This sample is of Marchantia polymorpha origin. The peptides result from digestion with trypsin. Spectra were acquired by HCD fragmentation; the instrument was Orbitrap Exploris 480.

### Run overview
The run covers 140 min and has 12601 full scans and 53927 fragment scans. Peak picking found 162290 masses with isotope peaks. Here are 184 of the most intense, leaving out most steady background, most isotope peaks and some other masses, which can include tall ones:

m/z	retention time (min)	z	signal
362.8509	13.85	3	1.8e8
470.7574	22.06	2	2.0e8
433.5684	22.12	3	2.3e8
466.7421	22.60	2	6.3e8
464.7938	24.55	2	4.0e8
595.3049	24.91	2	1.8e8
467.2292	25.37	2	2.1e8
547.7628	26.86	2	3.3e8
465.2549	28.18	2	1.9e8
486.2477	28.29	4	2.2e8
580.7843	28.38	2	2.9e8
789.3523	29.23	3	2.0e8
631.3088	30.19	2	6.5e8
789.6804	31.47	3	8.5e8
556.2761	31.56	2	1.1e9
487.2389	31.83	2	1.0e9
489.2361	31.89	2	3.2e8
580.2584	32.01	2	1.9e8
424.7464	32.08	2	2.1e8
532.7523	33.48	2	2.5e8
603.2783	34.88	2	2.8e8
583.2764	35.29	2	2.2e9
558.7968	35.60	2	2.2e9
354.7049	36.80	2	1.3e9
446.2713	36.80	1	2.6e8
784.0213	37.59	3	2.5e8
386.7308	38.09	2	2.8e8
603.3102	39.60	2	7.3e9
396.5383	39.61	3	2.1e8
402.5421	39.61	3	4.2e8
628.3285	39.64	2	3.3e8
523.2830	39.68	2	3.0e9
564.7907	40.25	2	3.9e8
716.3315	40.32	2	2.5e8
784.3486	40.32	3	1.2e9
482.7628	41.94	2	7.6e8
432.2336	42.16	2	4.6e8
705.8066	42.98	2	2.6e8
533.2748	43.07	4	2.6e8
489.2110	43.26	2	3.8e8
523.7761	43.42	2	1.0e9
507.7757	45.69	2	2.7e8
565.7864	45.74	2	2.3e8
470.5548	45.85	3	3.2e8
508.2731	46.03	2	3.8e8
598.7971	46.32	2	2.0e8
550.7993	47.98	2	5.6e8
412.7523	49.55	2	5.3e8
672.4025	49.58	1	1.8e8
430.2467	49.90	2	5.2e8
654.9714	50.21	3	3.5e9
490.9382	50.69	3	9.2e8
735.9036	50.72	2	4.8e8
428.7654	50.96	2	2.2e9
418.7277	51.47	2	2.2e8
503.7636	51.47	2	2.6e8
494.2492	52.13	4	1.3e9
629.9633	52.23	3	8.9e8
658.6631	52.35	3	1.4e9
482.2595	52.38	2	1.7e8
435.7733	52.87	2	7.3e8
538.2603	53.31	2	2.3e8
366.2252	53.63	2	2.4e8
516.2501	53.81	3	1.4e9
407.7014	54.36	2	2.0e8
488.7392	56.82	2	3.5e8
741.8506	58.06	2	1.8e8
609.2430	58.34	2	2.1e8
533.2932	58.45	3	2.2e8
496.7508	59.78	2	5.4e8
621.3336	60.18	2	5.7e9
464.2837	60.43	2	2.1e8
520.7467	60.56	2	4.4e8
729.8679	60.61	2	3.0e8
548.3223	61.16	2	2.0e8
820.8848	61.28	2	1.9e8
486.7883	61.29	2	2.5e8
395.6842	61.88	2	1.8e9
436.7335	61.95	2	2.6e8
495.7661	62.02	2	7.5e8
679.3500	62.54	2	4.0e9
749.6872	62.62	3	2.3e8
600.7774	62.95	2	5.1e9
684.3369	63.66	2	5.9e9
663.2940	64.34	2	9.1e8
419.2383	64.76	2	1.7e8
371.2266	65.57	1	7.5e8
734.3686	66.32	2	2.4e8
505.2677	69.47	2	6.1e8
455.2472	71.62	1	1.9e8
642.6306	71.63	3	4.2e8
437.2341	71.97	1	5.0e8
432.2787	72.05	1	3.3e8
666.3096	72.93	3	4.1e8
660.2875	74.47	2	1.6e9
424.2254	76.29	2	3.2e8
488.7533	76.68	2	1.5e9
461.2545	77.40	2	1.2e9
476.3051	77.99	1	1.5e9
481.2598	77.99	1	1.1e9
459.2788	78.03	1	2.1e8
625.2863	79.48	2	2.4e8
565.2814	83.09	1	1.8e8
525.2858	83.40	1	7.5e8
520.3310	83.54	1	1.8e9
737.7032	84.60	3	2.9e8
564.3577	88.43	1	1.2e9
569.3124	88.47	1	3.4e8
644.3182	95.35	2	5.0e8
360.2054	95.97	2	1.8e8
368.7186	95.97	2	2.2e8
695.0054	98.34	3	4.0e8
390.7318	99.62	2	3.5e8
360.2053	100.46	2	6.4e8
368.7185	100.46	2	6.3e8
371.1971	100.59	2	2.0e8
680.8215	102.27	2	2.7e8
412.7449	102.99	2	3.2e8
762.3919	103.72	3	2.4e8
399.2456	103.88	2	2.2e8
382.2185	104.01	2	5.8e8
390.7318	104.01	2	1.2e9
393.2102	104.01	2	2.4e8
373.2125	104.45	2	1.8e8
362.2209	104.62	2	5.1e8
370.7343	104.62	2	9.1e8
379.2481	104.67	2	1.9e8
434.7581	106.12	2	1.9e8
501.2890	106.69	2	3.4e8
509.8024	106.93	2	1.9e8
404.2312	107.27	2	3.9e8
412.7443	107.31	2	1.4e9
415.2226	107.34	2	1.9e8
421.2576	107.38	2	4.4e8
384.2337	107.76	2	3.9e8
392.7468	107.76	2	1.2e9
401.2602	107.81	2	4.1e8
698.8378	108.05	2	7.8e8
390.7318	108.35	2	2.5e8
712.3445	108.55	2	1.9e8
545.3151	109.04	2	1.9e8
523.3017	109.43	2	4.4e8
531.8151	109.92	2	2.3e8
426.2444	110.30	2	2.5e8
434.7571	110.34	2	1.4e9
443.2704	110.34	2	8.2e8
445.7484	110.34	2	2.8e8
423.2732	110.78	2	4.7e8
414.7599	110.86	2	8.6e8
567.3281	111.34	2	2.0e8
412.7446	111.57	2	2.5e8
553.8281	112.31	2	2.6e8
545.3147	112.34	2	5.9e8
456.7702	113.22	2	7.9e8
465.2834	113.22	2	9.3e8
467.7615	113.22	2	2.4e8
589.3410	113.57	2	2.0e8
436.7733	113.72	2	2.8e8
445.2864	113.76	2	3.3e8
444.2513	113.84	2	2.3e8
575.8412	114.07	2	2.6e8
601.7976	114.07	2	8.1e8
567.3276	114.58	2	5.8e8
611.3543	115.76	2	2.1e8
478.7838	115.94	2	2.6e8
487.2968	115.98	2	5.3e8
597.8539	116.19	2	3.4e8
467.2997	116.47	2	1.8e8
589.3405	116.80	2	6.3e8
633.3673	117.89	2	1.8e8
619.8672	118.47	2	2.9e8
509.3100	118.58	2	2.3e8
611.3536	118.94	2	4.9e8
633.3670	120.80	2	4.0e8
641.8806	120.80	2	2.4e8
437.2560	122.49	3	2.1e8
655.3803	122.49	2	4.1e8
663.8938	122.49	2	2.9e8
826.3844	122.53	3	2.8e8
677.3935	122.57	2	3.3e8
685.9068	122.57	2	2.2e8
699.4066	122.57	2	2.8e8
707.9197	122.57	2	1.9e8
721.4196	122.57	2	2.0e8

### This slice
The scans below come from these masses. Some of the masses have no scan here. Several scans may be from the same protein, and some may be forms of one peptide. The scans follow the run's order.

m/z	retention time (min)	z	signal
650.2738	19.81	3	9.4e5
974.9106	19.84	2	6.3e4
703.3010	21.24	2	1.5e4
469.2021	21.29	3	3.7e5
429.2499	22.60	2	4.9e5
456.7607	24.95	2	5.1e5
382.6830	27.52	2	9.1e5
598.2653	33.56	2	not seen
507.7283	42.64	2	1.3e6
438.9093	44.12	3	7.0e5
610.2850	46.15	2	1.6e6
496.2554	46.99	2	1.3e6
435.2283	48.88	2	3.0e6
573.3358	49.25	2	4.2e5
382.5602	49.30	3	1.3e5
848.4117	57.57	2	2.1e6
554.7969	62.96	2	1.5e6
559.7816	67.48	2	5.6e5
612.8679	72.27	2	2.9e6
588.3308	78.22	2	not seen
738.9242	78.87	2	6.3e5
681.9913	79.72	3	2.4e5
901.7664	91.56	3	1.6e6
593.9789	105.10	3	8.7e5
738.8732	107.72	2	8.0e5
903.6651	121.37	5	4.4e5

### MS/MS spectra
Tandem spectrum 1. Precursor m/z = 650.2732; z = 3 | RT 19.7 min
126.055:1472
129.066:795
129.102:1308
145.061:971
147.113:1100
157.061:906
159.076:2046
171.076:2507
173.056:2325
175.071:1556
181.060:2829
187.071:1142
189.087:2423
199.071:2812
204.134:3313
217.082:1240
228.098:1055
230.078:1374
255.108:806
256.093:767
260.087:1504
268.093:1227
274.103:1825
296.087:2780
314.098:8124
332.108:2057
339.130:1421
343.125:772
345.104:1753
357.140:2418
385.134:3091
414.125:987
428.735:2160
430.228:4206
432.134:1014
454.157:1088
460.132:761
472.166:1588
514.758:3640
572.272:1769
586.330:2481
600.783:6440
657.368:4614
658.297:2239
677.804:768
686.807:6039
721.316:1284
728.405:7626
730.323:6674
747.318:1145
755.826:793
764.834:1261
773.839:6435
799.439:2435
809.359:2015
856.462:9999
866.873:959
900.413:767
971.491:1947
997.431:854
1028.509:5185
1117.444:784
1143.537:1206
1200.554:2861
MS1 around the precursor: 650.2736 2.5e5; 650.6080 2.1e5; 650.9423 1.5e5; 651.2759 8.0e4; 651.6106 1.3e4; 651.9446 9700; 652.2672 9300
Possible identities: {"ESDASSGDGDGDGAAARPEGK": "99%"}
Source protein: Remorin C-terminal domain-containing protein (AXG93_2139s1260, A0A176WLS9)
Ions assigned: 856.462: y9 | 314.098: b3-18 | 728.405: y7 | 730.323: y16^2 | 600.783: y13^2 | 773.839: y17^2 | 686.807: y15^2 | 1028.509: y11 | 657.368: y6 | 430.228: y4 | 514.758: y11^2 | 204.134: y2 | 385.134: b4-18 | 1200.554: y13 | 199.071: b2-18 | 586.330: y5 | 799.439: y8 | 189.087: a2 | 173.056: internal-GD | 658.297: y14^2 | 428.735: y9^2 | 332.108: b3 | 159.076: internal-AS | 809.359: y18^2 | 971.491: y10 | 274.103: internal-SDA | 572.272: y12^2 | 345.104: internal-GDGD | 472.166: b5-18 | 175.071: internal-SS | 260.087: internal-SGD | 230.078: internal-GDG | 129.102: y1-18 | 721.316: y16-18^2 | 764.834: y17-18^2 | 217.082: b2 | 1143.537: y12 | 187.071: internal-DA | 147.113: y1 | 145.061: internal-SG | 866.873: y19^2 | 157.061: internal-SS-18 | 129.066: internal-GA | 677.804: y15-18^2 | 256.093: internal-SDA-18

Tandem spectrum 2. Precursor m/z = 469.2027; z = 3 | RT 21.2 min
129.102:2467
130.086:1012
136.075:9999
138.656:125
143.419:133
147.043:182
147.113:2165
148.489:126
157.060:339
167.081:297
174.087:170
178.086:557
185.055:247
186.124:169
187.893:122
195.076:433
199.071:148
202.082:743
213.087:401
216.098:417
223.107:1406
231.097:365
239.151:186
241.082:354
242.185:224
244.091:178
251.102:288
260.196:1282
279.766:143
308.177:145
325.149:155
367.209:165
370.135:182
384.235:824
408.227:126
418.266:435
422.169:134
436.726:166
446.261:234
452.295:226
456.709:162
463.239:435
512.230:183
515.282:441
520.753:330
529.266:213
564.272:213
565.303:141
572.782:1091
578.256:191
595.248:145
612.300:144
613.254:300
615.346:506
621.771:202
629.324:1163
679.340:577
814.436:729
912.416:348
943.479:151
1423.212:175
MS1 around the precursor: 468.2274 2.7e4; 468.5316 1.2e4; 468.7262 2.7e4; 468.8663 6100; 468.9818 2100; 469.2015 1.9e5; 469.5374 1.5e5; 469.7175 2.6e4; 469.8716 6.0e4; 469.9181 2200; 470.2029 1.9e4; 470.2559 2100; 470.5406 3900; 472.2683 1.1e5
Possible identities: {"YSNEGKNS[+79.9663]GELK": "99%"}
Source protein: Protein kinase domain-containing protein (Mp_3g05350, A0AAF6AXN6)
Ions assigned: 136.075: imm. Y | 129.102: y1-18 | 147.113: y1 | 223.107: a2 | 260.196: y2 | 629.324: y6-98 | 572.782: y11-98^2 | 130.086: y1-17 | 202.082: internal-SN | 814.436: y8-98 | 515.282: y5-98 | 216.098: internal-NE-28 | 912.416: y8 | 613.254: y5 | 251.102: b2 | 446.261: y4 | 242.185: y2-18 | 529.266: y10-98^2 | 621.771: y11^2 | 578.256: y10^2 | 512.230: y9-18^2 | 244.091: internal-NE | 174.087: internal-SN-28 | 186.124: internal-GK | 456.709: y8^2 | 943.479: y9-98 | 595.248: y5-18

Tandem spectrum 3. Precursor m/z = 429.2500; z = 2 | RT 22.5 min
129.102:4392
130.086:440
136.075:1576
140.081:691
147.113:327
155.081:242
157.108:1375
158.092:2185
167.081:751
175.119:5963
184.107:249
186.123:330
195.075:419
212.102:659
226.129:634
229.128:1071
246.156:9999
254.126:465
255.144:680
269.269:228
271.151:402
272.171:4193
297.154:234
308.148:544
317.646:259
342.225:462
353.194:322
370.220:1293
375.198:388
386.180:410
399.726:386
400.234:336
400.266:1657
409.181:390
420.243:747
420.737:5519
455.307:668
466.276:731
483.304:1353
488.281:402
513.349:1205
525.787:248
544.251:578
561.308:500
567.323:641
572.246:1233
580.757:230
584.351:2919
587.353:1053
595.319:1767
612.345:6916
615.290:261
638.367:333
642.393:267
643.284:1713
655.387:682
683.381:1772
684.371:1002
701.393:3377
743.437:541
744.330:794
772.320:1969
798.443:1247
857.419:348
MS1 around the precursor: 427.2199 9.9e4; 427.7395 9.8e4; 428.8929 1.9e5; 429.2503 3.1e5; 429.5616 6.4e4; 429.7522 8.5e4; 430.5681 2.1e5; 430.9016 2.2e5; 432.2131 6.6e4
Possible identities: {"RNVLEAR": "99%"}
Source protein: Remorin C-terminal domain-containing protein (AXG93_2139s1260, A0A176WLS9)
Ions assigned: 246.156: y2 | 612.345: b5 | 175.119: y1 | 420.737: precursor-17^2 | 701.393: y6 | 584.351: a5 | 158.092: y1-17 | 683.381: b6 | 595.319: b5-17 | 157.108: y1-18 | 483.304: b4 | 370.220: b3 | 229.128: y2-17 | 587.353: y5 | 684.371: y6-17 | 420.243: precursor-18^2 | 466.276: b4-17 | 655.387: a6 | 455.307: a4 | 254.126: b2-17 | 342.225: a3 | 271.151: b2 | 488.281: y4 | 375.198: y3 | 353.194: b3-17

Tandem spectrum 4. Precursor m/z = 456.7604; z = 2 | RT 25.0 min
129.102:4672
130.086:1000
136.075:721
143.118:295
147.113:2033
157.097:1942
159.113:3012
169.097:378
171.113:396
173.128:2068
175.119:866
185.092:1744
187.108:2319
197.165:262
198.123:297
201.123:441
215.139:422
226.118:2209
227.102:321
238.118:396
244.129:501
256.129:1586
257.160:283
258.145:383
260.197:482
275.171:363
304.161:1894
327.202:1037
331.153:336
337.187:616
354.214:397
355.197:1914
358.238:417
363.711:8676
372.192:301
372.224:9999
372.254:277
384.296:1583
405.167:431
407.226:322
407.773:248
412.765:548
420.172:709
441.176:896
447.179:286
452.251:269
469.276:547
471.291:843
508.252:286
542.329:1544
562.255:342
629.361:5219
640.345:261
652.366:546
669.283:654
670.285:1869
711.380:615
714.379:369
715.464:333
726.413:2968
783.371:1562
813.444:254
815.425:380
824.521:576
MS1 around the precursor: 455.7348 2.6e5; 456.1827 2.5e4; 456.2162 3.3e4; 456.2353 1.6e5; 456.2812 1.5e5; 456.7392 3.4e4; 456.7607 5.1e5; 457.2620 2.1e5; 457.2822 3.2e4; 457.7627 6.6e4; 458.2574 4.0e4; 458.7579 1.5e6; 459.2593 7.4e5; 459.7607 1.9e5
Possible identities: {"VSPSAVPQK": "99%"}
Source protein: SBP-type domain-containing protein (AXG93_4794s1130, A0A176VGP9)
Ions assigned: 372.224: y3 | 363.711: y7^2 | 629.361: y6 | 129.102: y1-18 | 159.113: a2 | 726.413: y7 | 187.108: b2 | 226.118: internal-PQ | 147.113: y1 | 157.097: internal-SP-28 | 355.197: y3-17 | 185.092: internal-SP | 256.129: internal-PSA | 542.329: y5 | 130.086: y1-17 | 471.291: y4 | 354.214: y3-18 | 171.113: internal-AV | 238.118: internal-PSA-18 | 258.145: y2-17 | 169.097: b2-18 | 275.171: y2 | 407.226: y8^2 | 198.123: internal-PQ-28 | 143.118: internal-AV-28 | 257.160: y2-18 | 452.251: internal-PSAVP | 813.444: y8

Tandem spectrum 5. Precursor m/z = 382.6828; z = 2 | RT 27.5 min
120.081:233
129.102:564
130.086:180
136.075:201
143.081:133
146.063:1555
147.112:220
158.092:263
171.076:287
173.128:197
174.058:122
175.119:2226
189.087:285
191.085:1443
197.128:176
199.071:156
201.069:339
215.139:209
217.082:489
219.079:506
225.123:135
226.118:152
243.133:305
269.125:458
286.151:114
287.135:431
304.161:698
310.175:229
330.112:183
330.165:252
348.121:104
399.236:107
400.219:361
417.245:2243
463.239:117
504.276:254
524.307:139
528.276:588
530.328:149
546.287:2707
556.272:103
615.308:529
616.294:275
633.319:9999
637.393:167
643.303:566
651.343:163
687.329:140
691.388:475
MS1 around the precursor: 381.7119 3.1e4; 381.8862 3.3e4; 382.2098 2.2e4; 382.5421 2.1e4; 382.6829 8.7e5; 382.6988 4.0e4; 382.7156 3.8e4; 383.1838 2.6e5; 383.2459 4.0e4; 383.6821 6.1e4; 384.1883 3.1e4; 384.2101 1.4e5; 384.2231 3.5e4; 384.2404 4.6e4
Possible identities: {"MSEAQAK": "95%"}
Source protein: Small VCP/p97-interacting protein (MARPO_0040s0100, A0A2R6X2U9)
Ions assigned: 633.319: y6 | 546.287: y5 | 417.245: y4 | 191.085: a2 | 528.276: y5-18 | 129.102: y1-18 | 615.308: y6-18 | 219.079: b2 | 217.082: internal-SE | 400.219: y4-17 | 201.069: b2-18 | 189.087: internal-SE-28 | 616.294: y6-17 | 147.112: y1 | 330.112: b3-18 | 130.086: y1-17 | 199.071: internal-SE-18 | 399.236: y4-18 | 348.121: b3

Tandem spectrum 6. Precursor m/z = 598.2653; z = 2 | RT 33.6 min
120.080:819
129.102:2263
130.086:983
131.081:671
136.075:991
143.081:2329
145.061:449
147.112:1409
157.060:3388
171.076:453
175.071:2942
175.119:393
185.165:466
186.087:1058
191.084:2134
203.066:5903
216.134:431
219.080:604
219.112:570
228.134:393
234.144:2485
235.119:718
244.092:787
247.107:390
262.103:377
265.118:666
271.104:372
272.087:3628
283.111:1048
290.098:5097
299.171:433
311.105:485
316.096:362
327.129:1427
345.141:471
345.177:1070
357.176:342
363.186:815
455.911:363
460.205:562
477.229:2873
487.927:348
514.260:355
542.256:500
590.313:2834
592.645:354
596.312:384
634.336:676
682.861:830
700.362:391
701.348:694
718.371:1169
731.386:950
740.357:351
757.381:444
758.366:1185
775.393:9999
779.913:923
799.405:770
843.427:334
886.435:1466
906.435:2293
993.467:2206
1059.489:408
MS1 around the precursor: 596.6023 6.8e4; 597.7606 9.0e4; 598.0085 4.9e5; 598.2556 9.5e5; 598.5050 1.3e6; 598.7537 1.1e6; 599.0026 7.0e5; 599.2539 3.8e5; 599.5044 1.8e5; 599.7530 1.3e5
Possible identities: {"SDSMGQLNESK": "99%"}
Source protein: Protein kinase domain-containing protein (Mp_3g05350, A0AAF6AXN6)
Ions assigned: 775.393: y7 | 203.066: b2 | 290.098: b3 | 272.087: b3-18 | 175.071: a2 | 477.229: y4 | 590.313: y5 | 234.144: y2 | 906.435: y8 | 129.102: y1-18 | 993.467: y9 | 191.084: internal-SM-28 | 147.112: y1 | 758.366: y7-17 | 718.371: y6 | 345.177: y3-18 | 186.087: internal-GQ | 130.086: y1-17 | 363.186: y3 | 244.092: internal-NE | 701.348: y6-17 | 219.080: internal-SM | 460.205: y4-17 | 757.381: y7-18 | 299.171: internal-GQL | 216.134: y2-18 | 228.134: internal-LN | 700.362: y6-18 | 262.103: a3 | 357.176: internal-LNE

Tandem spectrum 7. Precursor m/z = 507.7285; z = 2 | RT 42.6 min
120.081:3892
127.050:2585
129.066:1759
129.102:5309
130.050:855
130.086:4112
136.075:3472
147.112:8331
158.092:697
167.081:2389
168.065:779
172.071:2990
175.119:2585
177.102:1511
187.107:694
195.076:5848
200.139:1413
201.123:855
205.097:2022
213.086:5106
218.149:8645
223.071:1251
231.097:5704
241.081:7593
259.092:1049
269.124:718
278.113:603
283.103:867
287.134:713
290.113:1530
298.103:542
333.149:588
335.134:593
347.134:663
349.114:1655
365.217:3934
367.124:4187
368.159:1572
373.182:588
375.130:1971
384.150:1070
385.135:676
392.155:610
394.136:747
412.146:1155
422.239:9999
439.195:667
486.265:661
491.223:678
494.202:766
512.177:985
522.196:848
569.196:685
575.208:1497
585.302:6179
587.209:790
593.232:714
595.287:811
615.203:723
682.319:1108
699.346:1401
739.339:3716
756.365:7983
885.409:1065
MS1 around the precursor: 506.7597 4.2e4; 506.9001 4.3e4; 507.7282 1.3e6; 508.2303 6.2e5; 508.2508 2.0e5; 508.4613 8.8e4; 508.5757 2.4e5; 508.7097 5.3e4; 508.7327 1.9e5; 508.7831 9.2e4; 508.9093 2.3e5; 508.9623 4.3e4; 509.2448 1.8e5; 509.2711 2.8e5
Possible identities: {"EEGNYGFAK": "99%"}
Source protein: Uncharacterized protein (AXG93_3096s1080, A0A176W725)
Ions assigned: 422.239: y4 | 218.149: y2 | 147.112: y1 | 756.365: y7 | 241.081: b2-18 | 585.302: y5 | 231.097: a2 | 129.102: y1-18 | 130.086: y1-17 | 365.217: y3 | 120.081: imm. F | 739.339: y7-17 | 136.075: imm. Y | 172.071: internal-GN | 205.097: internal-GF | 368.159: internal-YGF | 177.102: internal-GF-28 | 575.208: b5-18 | 200.139: y2-18 | 699.346: y6 | 412.146: b4-18 | 682.319: y6-17 | 885.409: y8 | 259.092: b2 | 201.123: y2-17 | 439.195: internal-YGFA | 392.155: internal-GNYG | 278.113: internal-NY | 335.134: internal-GNY | 298.103: b3-18

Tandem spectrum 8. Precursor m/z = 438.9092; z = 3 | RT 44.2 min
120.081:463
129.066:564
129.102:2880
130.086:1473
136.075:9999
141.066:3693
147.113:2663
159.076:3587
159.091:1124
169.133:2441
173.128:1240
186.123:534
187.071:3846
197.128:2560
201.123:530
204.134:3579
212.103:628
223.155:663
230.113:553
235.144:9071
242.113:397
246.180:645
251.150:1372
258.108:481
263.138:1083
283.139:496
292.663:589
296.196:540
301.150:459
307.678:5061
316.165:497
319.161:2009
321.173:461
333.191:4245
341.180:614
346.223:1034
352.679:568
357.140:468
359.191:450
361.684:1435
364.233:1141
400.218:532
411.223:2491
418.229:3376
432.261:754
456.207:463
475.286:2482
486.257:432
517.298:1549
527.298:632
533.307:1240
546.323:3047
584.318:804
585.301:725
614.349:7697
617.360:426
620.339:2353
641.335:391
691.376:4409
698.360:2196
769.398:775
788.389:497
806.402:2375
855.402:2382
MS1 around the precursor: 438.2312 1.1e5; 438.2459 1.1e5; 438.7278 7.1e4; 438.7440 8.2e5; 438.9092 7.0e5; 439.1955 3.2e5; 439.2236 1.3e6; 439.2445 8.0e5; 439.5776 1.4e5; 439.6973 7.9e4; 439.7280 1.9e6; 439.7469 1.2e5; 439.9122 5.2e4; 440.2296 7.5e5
Possible identities: {"HLLYGGGAAGATVK": "99%"}
Source protein: Remorin C-terminal domain-containing protein (AXG93_2139s1260, A0A176WLS9)
Ions assigned: 136.075: imm. Y | 546.323: y6 | 129.102: y1-18 | 147.113: y1 | 475.286: y5 | 698.360: b7 | 130.086: y1-17 | 251.150: b2 | 364.233: b3 | 346.223: b3-18 | 584.318: b5 | 769.398: b8 | 223.155: a2 | 246.180: y2 | 527.298: b4 | 212.103: internal-GAT-18 | 292.663: b5^2 | 230.113: internal-GAT | 201.123: y4-17^2 | 321.173: b6^2 | 301.150: internal-AGAT | 617.360: y7 | 641.335: b6

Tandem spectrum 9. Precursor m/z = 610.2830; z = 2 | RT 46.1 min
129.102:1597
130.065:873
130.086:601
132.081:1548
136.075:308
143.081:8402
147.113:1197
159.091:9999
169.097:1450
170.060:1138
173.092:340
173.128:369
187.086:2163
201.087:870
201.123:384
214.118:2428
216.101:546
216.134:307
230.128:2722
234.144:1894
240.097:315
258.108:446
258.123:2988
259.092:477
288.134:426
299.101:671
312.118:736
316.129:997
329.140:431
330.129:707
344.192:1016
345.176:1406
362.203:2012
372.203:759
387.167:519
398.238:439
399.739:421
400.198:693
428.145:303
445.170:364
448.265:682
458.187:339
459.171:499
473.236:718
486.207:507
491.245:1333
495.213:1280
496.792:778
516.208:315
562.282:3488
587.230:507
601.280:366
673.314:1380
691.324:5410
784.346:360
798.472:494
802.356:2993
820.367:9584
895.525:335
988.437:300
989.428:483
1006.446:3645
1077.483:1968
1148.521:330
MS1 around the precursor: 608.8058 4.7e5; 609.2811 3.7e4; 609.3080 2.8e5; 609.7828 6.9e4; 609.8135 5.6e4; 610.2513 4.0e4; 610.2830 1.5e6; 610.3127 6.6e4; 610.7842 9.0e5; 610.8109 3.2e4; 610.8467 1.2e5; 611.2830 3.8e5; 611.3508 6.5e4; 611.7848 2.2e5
Possible identities: {"AAAWEEAEQSK": "99%"}
Source protein: Remorin C-terminal domain-containing protein (AXG93_2139s1260, A0A176WLS9)
Ions assigned: 159.091: imm. W | 820.367: y7 | 143.081: b2 | 691.324: y6 | 1006.446: y8 | 562.282: y5 | 802.356: y7-18 | 258.123: internal-AW | 230.128: internal-AW-28 | 214.118: b3 | 362.203: y3 | 1077.483: y9 | 234.144: y2 | 129.102: y1-18 | 345.176: y3-17 | 673.314: y6-18 | 491.245: y4 | 495.213: y8-17^2 | 147.113: y1 | 344.192: y3-18 | 316.129: internal-WE | 201.087: internal-EA | 372.203: a4 | 312.118: internal-EEA-18 | 473.236: y4-18 | 330.129: internal-EEA | 400.198: b4 | 130.086: y1-17 | 387.167: internal-AWE | 459.171: internal-EEAE | 989.428: y8-17 | 259.092: internal-EE | 258.108: internal-EQ | 288.134: internal-WE-28 | 601.280: precursor-18^2 | 445.170: internal-WEE | 173.092: internal-EA-28 | 458.187: internal-EAEQ | 1148.521: y10 | 240.097: internal-EQ-18 | 516.208: internal-AWEE | 216.134: y2-18 | 988.437: y8-18

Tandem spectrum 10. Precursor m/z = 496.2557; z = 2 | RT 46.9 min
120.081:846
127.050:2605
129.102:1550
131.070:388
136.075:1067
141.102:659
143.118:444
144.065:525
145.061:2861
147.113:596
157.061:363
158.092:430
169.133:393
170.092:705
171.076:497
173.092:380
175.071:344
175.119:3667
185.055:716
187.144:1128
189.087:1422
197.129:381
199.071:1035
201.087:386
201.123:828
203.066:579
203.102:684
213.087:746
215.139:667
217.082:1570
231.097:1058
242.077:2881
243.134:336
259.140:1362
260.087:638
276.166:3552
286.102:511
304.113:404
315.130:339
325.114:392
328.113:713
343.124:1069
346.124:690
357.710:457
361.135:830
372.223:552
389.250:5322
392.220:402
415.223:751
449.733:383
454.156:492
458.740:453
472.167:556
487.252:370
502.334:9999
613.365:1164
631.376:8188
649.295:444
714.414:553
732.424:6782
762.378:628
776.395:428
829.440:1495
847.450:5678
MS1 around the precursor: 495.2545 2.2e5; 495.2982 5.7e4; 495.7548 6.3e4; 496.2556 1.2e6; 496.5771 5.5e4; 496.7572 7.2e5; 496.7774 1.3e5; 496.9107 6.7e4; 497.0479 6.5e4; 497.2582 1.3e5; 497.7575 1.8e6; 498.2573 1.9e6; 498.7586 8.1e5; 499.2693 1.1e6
Possible identities: {"GSDTELLTR": "99%"}
Source protein: Remorin C-terminal domain-containing protein (AXG93_2139s1260, A0A176WLS9)
Ions assigned: 502.334: y4 | 631.376: y5 | 732.424: y6 | 847.450: y7 | 389.250: y3 | 175.119: y1 | 276.166: y2 | 242.077: b3-18 | 145.061: b2 | 127.050: b2-18 | 217.082: internal-DT | 829.440: y7-18 | 189.087: internal-DT-28 | 259.140: y2-17 | 613.365: y5-18 | 187.144: internal-LT-28 | 343.124: b4-18 | 231.097: internal-TE | 199.071: internal-DT-18 | 361.135: b4 | 415.223: y7-18^2 | 213.087: internal-TE-18 | 185.055: internal-SD-18 | 328.113: internal-DTE-18 | 346.124: internal-DTE | 203.102: internal-TE-28 | 215.139: internal-LT | 260.087: b3 | 203.066: internal-SD | 472.167: b5-18 | 714.414: y6-18 | 372.223: y3-17 | 286.102: internal-SDT-18 | 357.710: y6-18^2 | 458.740: y8-18^2 | 158.092: y1-17 | 304.113: internal-SDT | 197.129: internal-LT-18 | 487.252: precursor-18^2 | 175.071: internal-SD-28 | 243.134: internal-EL

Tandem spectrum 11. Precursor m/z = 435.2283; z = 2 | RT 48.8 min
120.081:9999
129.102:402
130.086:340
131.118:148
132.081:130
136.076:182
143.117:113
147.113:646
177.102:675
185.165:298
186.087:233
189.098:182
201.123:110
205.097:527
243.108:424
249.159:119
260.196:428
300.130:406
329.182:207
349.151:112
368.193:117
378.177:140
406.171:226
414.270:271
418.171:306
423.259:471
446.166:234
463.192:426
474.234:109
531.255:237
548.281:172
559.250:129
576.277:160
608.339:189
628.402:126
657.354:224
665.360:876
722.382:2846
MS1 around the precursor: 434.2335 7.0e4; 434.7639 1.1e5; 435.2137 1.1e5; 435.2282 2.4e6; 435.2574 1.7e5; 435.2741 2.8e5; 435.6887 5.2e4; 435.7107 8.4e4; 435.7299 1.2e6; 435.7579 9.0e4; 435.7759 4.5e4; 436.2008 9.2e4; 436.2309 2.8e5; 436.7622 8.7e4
Possible identities: {"FGGGQYLK": "99%"}
Source protein: Remorin C-terminal domain-containing protein (AXG93_2139s1260, A0A176WLS9)
Ions assigned: 120.081: imm. F | 722.382: y7 | 665.360: y6 | 177.102: a2 | 147.113: y1 | 205.097: b2 | 423.259: y3 | 260.196: y2 | 243.108: internal-GGQ | 300.130: internal-GGGQ | 129.102: y1-18 | 130.086: y1-17 | 186.087: internal-GQ | 406.171: internal-GGQY | 608.339: y5 | 136.076: imm. Y | 349.151: internal-GQY

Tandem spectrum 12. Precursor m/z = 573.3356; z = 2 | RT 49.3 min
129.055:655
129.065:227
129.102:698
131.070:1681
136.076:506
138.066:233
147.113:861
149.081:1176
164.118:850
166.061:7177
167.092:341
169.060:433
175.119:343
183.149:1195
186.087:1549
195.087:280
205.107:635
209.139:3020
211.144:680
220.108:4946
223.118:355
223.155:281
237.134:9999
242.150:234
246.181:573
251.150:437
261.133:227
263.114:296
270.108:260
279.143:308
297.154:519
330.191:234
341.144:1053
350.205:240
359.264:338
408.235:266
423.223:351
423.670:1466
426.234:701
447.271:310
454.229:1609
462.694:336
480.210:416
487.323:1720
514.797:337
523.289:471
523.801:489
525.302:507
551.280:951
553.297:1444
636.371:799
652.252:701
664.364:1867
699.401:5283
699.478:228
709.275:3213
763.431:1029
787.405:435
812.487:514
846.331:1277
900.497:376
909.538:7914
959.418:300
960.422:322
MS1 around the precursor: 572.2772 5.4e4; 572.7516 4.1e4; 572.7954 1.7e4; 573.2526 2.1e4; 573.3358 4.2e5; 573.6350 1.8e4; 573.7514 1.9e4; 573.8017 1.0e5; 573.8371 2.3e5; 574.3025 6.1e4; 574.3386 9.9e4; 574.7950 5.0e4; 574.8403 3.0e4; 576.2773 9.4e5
Possible identities: {"VHPLPDGALVK": "99%"}
Source protein: Remorin C-terminal domain-containing protein (AXG93_2139s1260, A0A176WLS9)
Ions assigned: 237.134: b2 | 909.538: y9 | 699.401: y7 | 209.139: a2 | 487.323: y5 | 454.229: internal-PDGAL | 553.297: internal-PDGALV | 183.149: internal-PL-28 | 341.144: internal-PDGA | 551.280: internal-PLPDGA | 147.113: y1 | 129.102: y1-18 | 211.144: internal-PL | 246.181: y2 | 812.487: y8 | 523.801: y10^2 | 787.405: b8 | 900.497: b9 | 423.223: internal-PLPD | 359.264: y3 | 514.797: y10-18^2 | 447.271: b4 | 270.108: internal-PDG | 350.205: y7^2 | 242.150: internal-GAL | 129.065: internal-GA

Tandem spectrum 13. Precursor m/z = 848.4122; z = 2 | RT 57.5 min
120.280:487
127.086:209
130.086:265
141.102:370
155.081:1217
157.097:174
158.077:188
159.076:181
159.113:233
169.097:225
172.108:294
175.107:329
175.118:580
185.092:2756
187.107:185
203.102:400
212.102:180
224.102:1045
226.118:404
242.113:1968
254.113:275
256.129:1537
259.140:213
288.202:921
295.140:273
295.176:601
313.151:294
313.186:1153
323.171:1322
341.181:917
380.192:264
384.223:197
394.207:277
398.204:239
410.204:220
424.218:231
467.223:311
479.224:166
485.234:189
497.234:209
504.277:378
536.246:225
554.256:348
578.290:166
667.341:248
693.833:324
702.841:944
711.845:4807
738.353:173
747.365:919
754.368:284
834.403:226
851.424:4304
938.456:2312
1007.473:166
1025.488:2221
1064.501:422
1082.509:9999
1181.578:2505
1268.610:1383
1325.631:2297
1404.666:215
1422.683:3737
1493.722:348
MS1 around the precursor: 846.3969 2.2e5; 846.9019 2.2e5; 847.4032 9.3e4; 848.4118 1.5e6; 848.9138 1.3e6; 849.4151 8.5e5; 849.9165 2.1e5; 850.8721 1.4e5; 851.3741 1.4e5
Possible identities: {"TTAPGSVGSSPSYSELR": "99%"}
Source protein: Protein kinase domain-containing protein (Mp_3g05350, A0AAF6AXN6)
Ions assigned: 1082.509: y10 | 711.845: y14^2 | 851.424: y7 | 1422.683: y14 | 185.092: b2-18 | 1181.578: y11 | 938.456: y8 | 1325.631: y13 | 1025.488: y9 | 242.113: internal-PGS | 256.129: b3-18 | 1268.610: y12 | 155.081: internal-PG | 224.102: internal-PGS-18 | 702.841: y14-18^2 | 288.202: y2 | 747.365: y15^2 | 341.181: internal-PGSV | 175.118: y1 | 1064.501: y10-18 | 226.118: internal-APG | 203.102: b2 | 504.277: y4 | 141.102: internal-AP-28 | 1493.722: y15 | 175.107: a2 | 313.151: internal-APGS | 754.368: y6 | 667.341: y5 | 398.204: internal-PGSVG | 159.113: internal-SV-28 | 834.403: y7-17 | 169.097: internal-AP | 410.204: b5-18 | 1404.666: y14-18 | 497.234: b6-18 | 127.086: internal-PG-28 | 485.234: internal-PGSVGS | 187.107: internal-SV | 157.097: internal-VG | 738.353: y15-18^2 | 1007.473: y9-18

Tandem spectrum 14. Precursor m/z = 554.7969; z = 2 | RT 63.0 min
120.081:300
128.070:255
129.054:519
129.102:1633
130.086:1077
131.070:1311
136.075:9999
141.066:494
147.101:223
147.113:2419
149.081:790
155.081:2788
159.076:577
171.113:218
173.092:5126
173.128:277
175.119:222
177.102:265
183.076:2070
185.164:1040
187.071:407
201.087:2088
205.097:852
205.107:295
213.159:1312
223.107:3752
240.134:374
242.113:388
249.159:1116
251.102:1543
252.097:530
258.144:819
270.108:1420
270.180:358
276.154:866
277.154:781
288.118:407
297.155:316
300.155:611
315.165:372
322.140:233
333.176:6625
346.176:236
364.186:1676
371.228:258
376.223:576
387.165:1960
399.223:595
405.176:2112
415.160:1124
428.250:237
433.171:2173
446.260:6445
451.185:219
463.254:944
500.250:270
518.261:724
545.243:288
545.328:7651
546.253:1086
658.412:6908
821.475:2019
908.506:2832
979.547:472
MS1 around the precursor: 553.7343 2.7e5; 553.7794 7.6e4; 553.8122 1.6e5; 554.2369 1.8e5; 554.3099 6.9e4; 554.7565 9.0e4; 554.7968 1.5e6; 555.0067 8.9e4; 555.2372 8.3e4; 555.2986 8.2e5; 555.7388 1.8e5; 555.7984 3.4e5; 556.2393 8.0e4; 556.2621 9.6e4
Possible identities: {"EASYIVIGEK": "99%"}
Source protein: ATP synthase subunit gamma, mitochondrial (Mp_7g05150, A0AAF6BWB4)
Ions assigned: 136.075: imm. Y | 545.328: y5 | 658.412: y6 | 333.176: y3 | 446.260: y4 | 173.092: a2 | 223.107: internal-SY-28 | 908.506: y8 | 147.113: y1 | 433.171: b4-18 | 201.087: b2 | 183.076: b2-18 | 821.475: y7 | 364.186: internal-SYI | 129.102: y1-18 | 251.102: internal-SY | 270.108: b3-18 | 213.159: internal-IV | 249.159: internal-YI-28 | 546.253: b5-18 | 130.086: y1-17 | 185.164: internal-IV-28 | 463.254: internal-SYIV | 276.154: y2 | 258.144: y2-18 | 277.154: internal-YI | 300.155: internal-IGE | 399.223: internal-VIGE | 159.076: internal-AS | 376.223: internal-YIV | 141.066: internal-AS-18 | 979.547: y9 | 187.071: internal-GE | 288.118: b3 | 315.165: y3-18 | 270.180: internal-VIG | 428.250: y4-18 | 346.176: internal-SYI-18 | 322.140: internal-ASY | 451.185: b4 | 171.113: internal-IG

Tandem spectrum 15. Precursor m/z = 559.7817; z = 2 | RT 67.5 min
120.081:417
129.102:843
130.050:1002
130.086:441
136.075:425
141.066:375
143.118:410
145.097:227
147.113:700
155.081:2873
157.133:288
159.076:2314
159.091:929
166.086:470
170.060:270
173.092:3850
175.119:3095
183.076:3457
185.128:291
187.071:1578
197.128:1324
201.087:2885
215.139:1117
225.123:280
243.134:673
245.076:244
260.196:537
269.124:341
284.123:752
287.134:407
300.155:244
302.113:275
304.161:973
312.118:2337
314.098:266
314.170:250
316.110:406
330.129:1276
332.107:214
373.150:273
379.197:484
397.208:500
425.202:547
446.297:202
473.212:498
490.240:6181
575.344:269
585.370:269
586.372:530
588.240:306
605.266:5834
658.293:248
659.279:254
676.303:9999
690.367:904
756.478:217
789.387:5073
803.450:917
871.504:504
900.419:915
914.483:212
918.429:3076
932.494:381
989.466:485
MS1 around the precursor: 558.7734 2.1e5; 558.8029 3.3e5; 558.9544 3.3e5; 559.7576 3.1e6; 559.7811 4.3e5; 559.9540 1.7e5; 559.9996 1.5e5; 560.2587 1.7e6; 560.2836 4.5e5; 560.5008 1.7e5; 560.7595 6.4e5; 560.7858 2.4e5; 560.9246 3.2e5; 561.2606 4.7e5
Possible identities: {"DAELDESVLK": "90%"}
Source protein: ABC transporter domain-containing protein (Mp_6g20200, A0AAF6BU34)
Ions assigned: 159.076: a2 | 187.071: b2 | 803.450: y7 | 690.367: y6 | 129.102: y1-18 | 147.113: y1 | 260.196: y2 | 130.086: y1-17 | 316.110: b3 | 932.494: y8 | 575.344: y5 | 914.483: y8-18 | 446.297: y4

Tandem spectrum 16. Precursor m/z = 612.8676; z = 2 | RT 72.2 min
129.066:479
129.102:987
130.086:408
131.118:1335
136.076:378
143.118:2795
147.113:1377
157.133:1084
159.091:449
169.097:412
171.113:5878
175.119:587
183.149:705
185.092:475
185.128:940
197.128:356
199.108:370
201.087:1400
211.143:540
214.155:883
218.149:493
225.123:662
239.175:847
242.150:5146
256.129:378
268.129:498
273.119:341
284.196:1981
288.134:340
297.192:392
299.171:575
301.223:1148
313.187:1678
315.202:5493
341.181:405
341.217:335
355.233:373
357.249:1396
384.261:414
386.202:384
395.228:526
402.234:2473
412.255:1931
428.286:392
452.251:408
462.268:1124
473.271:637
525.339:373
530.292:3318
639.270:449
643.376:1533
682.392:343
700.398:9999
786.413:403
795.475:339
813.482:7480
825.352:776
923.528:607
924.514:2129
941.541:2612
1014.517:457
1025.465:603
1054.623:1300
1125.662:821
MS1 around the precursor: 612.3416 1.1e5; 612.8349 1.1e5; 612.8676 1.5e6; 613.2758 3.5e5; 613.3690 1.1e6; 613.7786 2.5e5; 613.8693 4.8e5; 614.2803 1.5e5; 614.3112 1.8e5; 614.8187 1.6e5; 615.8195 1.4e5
Possible identities: {"VALQIGLGASPAK": "99%"}
Source protein: Protein kinase domain-containing protein (Mp_3g05350, A0AAF6AXN6)
Ions assigned: 700.398: y8 | 813.482: y9 | 171.113: b2 | 315.202: y3 | 242.150: internal-LQ | 530.292: y6 | 143.118: a2 | 941.541: y10 | 402.234: y4 | 924.514: y10-17 | 284.196: b3 | 412.255: b4 | 313.187: y7-18^2 | 643.376: y7 | 147.113: y1 | 1054.623: y11 | 462.268: y10-18^2 | 157.133: internal-AL-28 | 129.102: y1-18 | 185.128: internal-AL | 214.155: internal-LQ-28 | 1125.662: y12 | 473.271: y5 | 923.528: y10-18 | 299.171: internal-QIG | 395.228: b4-17 | 218.149: y2 | 129.066: internal-GA | 185.092: internal-SP | 384.261: a4 | 169.097: internal-PA | 130.086: y1-17 | 297.192: y3-18 | 256.129: internal-ASP | 355.233: internal-LQI | 525.339: b5 | 682.392: y8-18 | 795.475: y9-18 | 341.217: internal-IGLG

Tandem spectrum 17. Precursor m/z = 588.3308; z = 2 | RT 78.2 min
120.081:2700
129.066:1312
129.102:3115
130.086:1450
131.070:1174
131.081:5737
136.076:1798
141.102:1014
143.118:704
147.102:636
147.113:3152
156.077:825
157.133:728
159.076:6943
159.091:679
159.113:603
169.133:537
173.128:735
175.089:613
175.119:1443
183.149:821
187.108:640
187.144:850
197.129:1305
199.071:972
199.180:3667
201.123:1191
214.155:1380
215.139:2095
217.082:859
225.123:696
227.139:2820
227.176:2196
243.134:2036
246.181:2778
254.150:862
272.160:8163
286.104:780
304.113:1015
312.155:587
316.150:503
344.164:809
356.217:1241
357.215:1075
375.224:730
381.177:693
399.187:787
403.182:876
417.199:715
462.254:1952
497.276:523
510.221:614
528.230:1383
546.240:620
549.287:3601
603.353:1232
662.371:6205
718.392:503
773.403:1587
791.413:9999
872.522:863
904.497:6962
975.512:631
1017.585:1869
Possible identities: {"SALLELSSEVK": "99%"}
Source protein: Remorin C-terminal domain-containing protein (AXG93_2139s1260, A0A176WLS9)
Ions assigned: 791.413: y7 | 272.160: b3 | 904.497: y8 | 159.076: b2 | 662.371: y6 | 131.081: a2 | 199.180: internal-LL-28 | 549.287: y5 | 147.113: y1 | 129.102: y1-18 | 246.181: y2 | 227.176: internal-LL | 215.139: internal-LE-28 | 243.134: internal-LE | 462.254: y4 | 1017.585: y9 | 773.403: y7-18 | 130.086: y1-17 | 356.217: internal-LLE | 201.123: internal-LS | 357.215: y3-18 | 304.113: internal-SSE | 199.071: internal-SE-18 | 403.182: internal-SSEV | 254.150: b3-18 | 217.082: internal-SE | 286.104: internal-SSE-18 | 173.128: internal-LS-28 | 375.224: y3 | 417.199: internal-ELSS | 225.123: internal-LE-18 | 316.150: internal-SEV

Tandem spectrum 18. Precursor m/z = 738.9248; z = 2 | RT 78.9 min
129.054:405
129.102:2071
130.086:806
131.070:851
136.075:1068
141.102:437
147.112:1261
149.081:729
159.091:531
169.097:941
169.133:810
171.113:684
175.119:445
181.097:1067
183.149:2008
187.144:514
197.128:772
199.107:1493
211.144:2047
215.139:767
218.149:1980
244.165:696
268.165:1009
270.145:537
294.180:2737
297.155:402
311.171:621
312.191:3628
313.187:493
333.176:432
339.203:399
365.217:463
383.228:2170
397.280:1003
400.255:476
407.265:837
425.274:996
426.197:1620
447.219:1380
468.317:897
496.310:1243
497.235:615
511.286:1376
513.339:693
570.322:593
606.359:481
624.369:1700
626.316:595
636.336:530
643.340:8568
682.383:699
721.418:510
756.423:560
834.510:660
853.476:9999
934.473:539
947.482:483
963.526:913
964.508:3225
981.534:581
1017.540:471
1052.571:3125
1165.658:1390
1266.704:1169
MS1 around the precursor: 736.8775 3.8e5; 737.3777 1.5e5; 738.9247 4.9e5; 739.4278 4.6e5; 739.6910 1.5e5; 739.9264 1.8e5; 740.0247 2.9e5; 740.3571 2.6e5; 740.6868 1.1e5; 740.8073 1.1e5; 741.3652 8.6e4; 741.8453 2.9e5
Possible identities: {"LPTLAQPLPVNDAK": "99%"}
Source protein: Protein kinase domain-containing protein (Mp_3g05350, A0AAF6AXN6)
Ions assigned: 853.476: y8 | 643.340: y6 | 312.191: b3 | 964.508: y9-17 | 1052.571: y10 | 294.180: b3-18 | 383.228: internal-PTLA | 129.102: y1-18 | 211.144: b2 | 183.149: a2 | 218.149: y2 | 624.369: b6 | 426.197: internal-PVND | 199.107: internal-PT | 1165.658: y11 | 447.219: y4 | 511.286: internal-PTLAQ | 147.112: y1 | 496.310: b5 | 1266.704: y12 | 181.097: internal-PT-18 | 397.280: a4 | 425.274: b4 | 963.526: y9-18 | 468.317: a5 | 407.265: b4-18 | 169.133: internal-PV-28 | 130.086: y1-17 | 197.128: internal-PV | 215.139: internal-TL | 682.383: y13^2 | 171.113: internal-PT-28 | 834.510: b8 | 311.171: internal-PVN | 497.235: internal-PVNDA | 626.316: y6-17 | 981.534: y9 | 756.423: y7 | 636.336: internal-PLPVND | 187.144: internal-TL-28 | 721.418: b7 | 313.187: internal-LAQ | 606.359: b6-18 | 333.176: y3 | 297.155: internal-AQP | 339.203: internal-QPL

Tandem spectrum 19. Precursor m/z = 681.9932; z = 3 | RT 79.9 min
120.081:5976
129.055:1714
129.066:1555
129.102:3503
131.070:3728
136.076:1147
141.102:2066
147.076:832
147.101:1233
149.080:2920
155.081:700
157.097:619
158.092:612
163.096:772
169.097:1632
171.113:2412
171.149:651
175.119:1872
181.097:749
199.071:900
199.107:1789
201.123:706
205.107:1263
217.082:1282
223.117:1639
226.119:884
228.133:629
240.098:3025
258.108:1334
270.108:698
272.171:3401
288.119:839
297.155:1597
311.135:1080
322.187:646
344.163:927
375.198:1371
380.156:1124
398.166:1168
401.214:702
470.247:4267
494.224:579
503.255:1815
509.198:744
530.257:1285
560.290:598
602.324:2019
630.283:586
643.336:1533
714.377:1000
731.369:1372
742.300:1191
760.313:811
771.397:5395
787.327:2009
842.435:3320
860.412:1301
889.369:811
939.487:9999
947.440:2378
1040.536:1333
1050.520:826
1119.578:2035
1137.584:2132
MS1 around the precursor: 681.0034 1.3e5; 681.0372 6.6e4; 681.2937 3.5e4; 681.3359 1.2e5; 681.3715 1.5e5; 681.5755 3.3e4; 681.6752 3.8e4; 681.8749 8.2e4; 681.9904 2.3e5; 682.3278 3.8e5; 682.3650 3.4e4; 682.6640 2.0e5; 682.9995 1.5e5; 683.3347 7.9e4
Possible identities: {"EQASEAGSFPTPAGALEEPR": "99%"}
Source protein: Protein kinase domain-containing protein (Mp_3g05350, A0AAF6AXN6)
Ions assigned: 939.487: y9 | 120.081: imm. F | 771.397: y7 | 470.247: y9^2 | 272.171: y2 | 842.435: y8 | 240.098: b2-18 | 171.113: internal-PT-28 | 1137.584: y11 | 141.102: internal-PA-28 | 1119.578: y11-18 | 175.119: y1 | 199.107: internal-PT | 169.097: internal-PA | 297.155: internal-PAGA | 129.066: internal-AG | 643.336: y5 | 258.108: b2 | 1040.536: y10 | 530.257: y4 | 217.082: internal-SE | 742.300: b8-18 | 398.166: b4-18 | 311.135: b3-18 | 714.377: y6 | 199.071: internal-SE-18 | 226.119: internal-PAG | 288.119: internal-ASE | 760.313: b8 | 889.369: b9-18 | 181.097: internal-PT-18 | 401.214: y3 | 270.108: internal-ASE-18 | 158.092: y1-17 | 560.290: y11-18^2

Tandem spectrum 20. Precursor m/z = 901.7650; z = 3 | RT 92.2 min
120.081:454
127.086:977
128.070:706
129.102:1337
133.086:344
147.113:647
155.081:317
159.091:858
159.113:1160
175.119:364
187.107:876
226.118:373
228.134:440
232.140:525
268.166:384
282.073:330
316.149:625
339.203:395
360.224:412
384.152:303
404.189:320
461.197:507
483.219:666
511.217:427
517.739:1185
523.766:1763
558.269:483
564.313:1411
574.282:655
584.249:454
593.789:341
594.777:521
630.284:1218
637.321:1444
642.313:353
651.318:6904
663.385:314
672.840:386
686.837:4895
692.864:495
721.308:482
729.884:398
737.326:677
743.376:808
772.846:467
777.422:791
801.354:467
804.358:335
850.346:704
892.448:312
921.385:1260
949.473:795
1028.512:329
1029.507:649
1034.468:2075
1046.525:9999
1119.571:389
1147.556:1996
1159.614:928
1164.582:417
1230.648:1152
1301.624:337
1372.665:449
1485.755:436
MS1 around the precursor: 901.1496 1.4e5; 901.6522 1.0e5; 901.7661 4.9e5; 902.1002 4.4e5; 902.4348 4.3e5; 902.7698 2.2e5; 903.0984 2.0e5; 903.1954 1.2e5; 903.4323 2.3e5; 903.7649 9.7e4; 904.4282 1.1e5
Possible identities: no peptide assigned

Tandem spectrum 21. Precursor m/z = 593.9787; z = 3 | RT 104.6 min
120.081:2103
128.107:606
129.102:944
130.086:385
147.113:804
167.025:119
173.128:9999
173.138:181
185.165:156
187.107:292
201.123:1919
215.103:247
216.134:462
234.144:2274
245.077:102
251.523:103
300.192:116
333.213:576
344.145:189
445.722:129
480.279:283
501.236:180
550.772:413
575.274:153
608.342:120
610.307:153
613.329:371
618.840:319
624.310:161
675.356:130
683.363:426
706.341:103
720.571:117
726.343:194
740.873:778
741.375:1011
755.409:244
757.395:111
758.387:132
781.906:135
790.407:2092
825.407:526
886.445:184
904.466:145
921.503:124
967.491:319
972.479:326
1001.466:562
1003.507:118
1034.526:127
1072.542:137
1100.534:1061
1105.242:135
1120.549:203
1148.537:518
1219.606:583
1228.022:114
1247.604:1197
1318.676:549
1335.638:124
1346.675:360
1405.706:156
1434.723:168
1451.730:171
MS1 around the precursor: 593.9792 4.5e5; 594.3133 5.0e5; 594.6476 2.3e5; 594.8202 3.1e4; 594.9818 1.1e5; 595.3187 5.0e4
Possible identities: {"SIVDELRPDFQFVSK": "99%"}
Source protein: Uncharacterized protein (AXG93_3096s1080, A0A176W725)
Ions assigned: 173.128: a2 | 234.144: y2 | 120.081: imm. F | 790.407: y13^2 | 201.123: b2 | 741.375: y12^2 M+1 | 129.102: y1-18 | 147.113: y1 | 740.873: y12^2 | 333.213: y3 | 216.134: y2-18 | 683.363: y11^2 | 130.086: y1-17 | 618.840: y10^2 | 967.491: y8 | 187.107: internal-VS | 480.279: y4 | 215.103: internal-VD | 755.409: y6 | 344.145: internal-VDE | 608.342: y5 | 300.192: b3 | 245.077: internal-DE

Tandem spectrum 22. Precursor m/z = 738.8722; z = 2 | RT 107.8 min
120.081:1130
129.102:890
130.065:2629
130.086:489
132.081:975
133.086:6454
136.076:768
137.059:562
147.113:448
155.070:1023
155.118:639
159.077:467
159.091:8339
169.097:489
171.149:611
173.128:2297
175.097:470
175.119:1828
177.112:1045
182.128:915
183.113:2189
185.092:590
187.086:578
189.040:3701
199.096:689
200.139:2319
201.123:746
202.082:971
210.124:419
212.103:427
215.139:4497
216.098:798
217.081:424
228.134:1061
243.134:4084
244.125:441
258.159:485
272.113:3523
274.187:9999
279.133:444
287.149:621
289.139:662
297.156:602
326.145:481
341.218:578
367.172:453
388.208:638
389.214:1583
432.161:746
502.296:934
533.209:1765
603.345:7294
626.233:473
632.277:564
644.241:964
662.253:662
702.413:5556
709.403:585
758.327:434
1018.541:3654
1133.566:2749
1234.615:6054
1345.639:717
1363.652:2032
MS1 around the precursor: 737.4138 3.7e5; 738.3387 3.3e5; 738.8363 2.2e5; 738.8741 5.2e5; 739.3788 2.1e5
Possible identities: no reliable match

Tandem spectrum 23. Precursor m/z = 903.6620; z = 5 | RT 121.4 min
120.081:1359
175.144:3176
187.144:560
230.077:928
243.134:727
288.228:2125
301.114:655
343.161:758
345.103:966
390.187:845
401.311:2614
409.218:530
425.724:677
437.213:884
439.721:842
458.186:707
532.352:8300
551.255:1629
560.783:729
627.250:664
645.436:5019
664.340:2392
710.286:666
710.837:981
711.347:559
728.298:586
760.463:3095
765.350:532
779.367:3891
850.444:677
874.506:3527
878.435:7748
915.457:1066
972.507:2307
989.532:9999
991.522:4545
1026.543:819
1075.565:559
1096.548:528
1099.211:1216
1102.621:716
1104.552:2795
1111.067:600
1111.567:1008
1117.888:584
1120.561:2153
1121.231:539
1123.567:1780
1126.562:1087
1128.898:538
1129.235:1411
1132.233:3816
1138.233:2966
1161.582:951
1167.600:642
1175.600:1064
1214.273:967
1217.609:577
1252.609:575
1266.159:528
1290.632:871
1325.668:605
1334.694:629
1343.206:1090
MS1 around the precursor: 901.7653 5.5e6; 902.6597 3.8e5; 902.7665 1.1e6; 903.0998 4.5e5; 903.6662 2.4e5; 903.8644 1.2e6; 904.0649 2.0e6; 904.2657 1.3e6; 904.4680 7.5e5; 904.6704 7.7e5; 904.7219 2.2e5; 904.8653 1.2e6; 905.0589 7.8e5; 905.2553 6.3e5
Possible identities: unknown

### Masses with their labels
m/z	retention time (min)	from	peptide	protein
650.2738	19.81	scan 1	ESDASSGDGDGDGAAARPEGK	Remorin C-terminal domain-containing protein (A0A176WLS9)
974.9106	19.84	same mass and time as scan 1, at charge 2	ESDASSGDGDGDGAAARPEGK	Remorin C-terminal domain-containing protein (A0A176WLS9)
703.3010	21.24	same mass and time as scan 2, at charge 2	YSNEGKNS[+79.9663]GELK	Protein kinase domain-containing protein (A0AAF6AXN6)
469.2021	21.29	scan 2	YSNEGKNS[+79.9663]GELK	Protein kinase domain-containing protein (A0AAF6AXN6)
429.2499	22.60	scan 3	RNVLEAR	Remorin C-terminal domain-containing protein (A0A176WLS9)
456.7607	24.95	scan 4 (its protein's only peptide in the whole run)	VSPSAVPQK	SBP-type domain-containing protein (A0A176VGP9) (rests on one peptide)
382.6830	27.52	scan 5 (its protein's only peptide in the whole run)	MSEAQAK	Small VCP/p97-interacting protein (A0A2R6X2U9) (rests on one peptide)
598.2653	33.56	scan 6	SDSMGQLNESK	Protein kinase domain-containing protein (A0AAF6AXN6)
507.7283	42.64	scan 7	EEGNYGFAK	Uncharacterized protein (A0A176W725)
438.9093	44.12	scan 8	HLLYGGGAAGATVK	Remorin C-terminal domain-containing protein (A0A176WLS9)
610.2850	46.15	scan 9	AAAWEEAEQSK	Remorin C-terminal domain-containing protein (A0A176WLS9)
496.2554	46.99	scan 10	GSDTELLTR	Remorin C-terminal domain-containing protein (A0A176WLS9)
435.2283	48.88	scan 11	FGGGQYLK	Remorin C-terminal domain-containing protein (A0A176WLS9)
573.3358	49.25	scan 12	VHPLPDGALVK	Remorin C-terminal domain-containing protein (A0A176WLS9)
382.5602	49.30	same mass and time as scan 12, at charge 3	VHPLPDGALVK	Remorin C-terminal domain-containing protein (A0A176WLS9)
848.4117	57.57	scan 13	TTAPGSVGSSPSYSELR	Protein kinase domain-containing protein (A0AAF6AXN6)
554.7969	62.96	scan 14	EASYIVIGEK	ATP synthase subunit gamma, mitochondrial (A0AAF6BWB4)
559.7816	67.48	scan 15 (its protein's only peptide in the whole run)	DAELDESVLK	ABC transporter domain-containing protein (A0AAF6BU34) (rests on one peptide)
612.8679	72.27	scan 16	VALQIGLGASPAK	Protein kinase domain-containing protein (A0AAF6AXN6)
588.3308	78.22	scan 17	SALLELSSEVK	Remorin C-terminal domain-containing protein (A0A176WLS9)
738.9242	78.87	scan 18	LPTLAQPLPVNDAK	Protein kinase domain-containing protein (A0AAF6AXN6)
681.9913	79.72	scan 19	EQASEAGSFPTPAGALEEPR	Protein kinase domain-containing protein (A0AAF6AXN6)
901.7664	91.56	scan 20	unknown	-
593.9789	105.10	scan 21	SIVDELRPDFQFVSK	Uncharacterized protein (A0A176W725)
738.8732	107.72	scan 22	unknown	-
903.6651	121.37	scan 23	unknown	-

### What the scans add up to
- Scans 1, 3, 8, 9, 10, 11, 12 and 17: 8 peptides of Remorin C-terminal domain-containing protein (AXG93_2139s1260, A0A176WLS9). These scans cover residues 225-233, 463-473, 555-568, 577-584, 661-692 and 864-881 of its 986 residues.
- Scans 2, 6, 13, 16, 18 and 19: 6 peptides of Protein kinase domain-containing protein (Mp_3g05350, A0AAF6AXN6). These scans cover residues 628-639, 649-665, 680-703, 712-725 and 803-822 of its 899 residues.
- Scans 7 and 21: 2 peptides of Uncharacterized protein (AXG93_3096s1080, A0A176W725). These scans cover residues 48-56 and 266-280 of its 316 residues.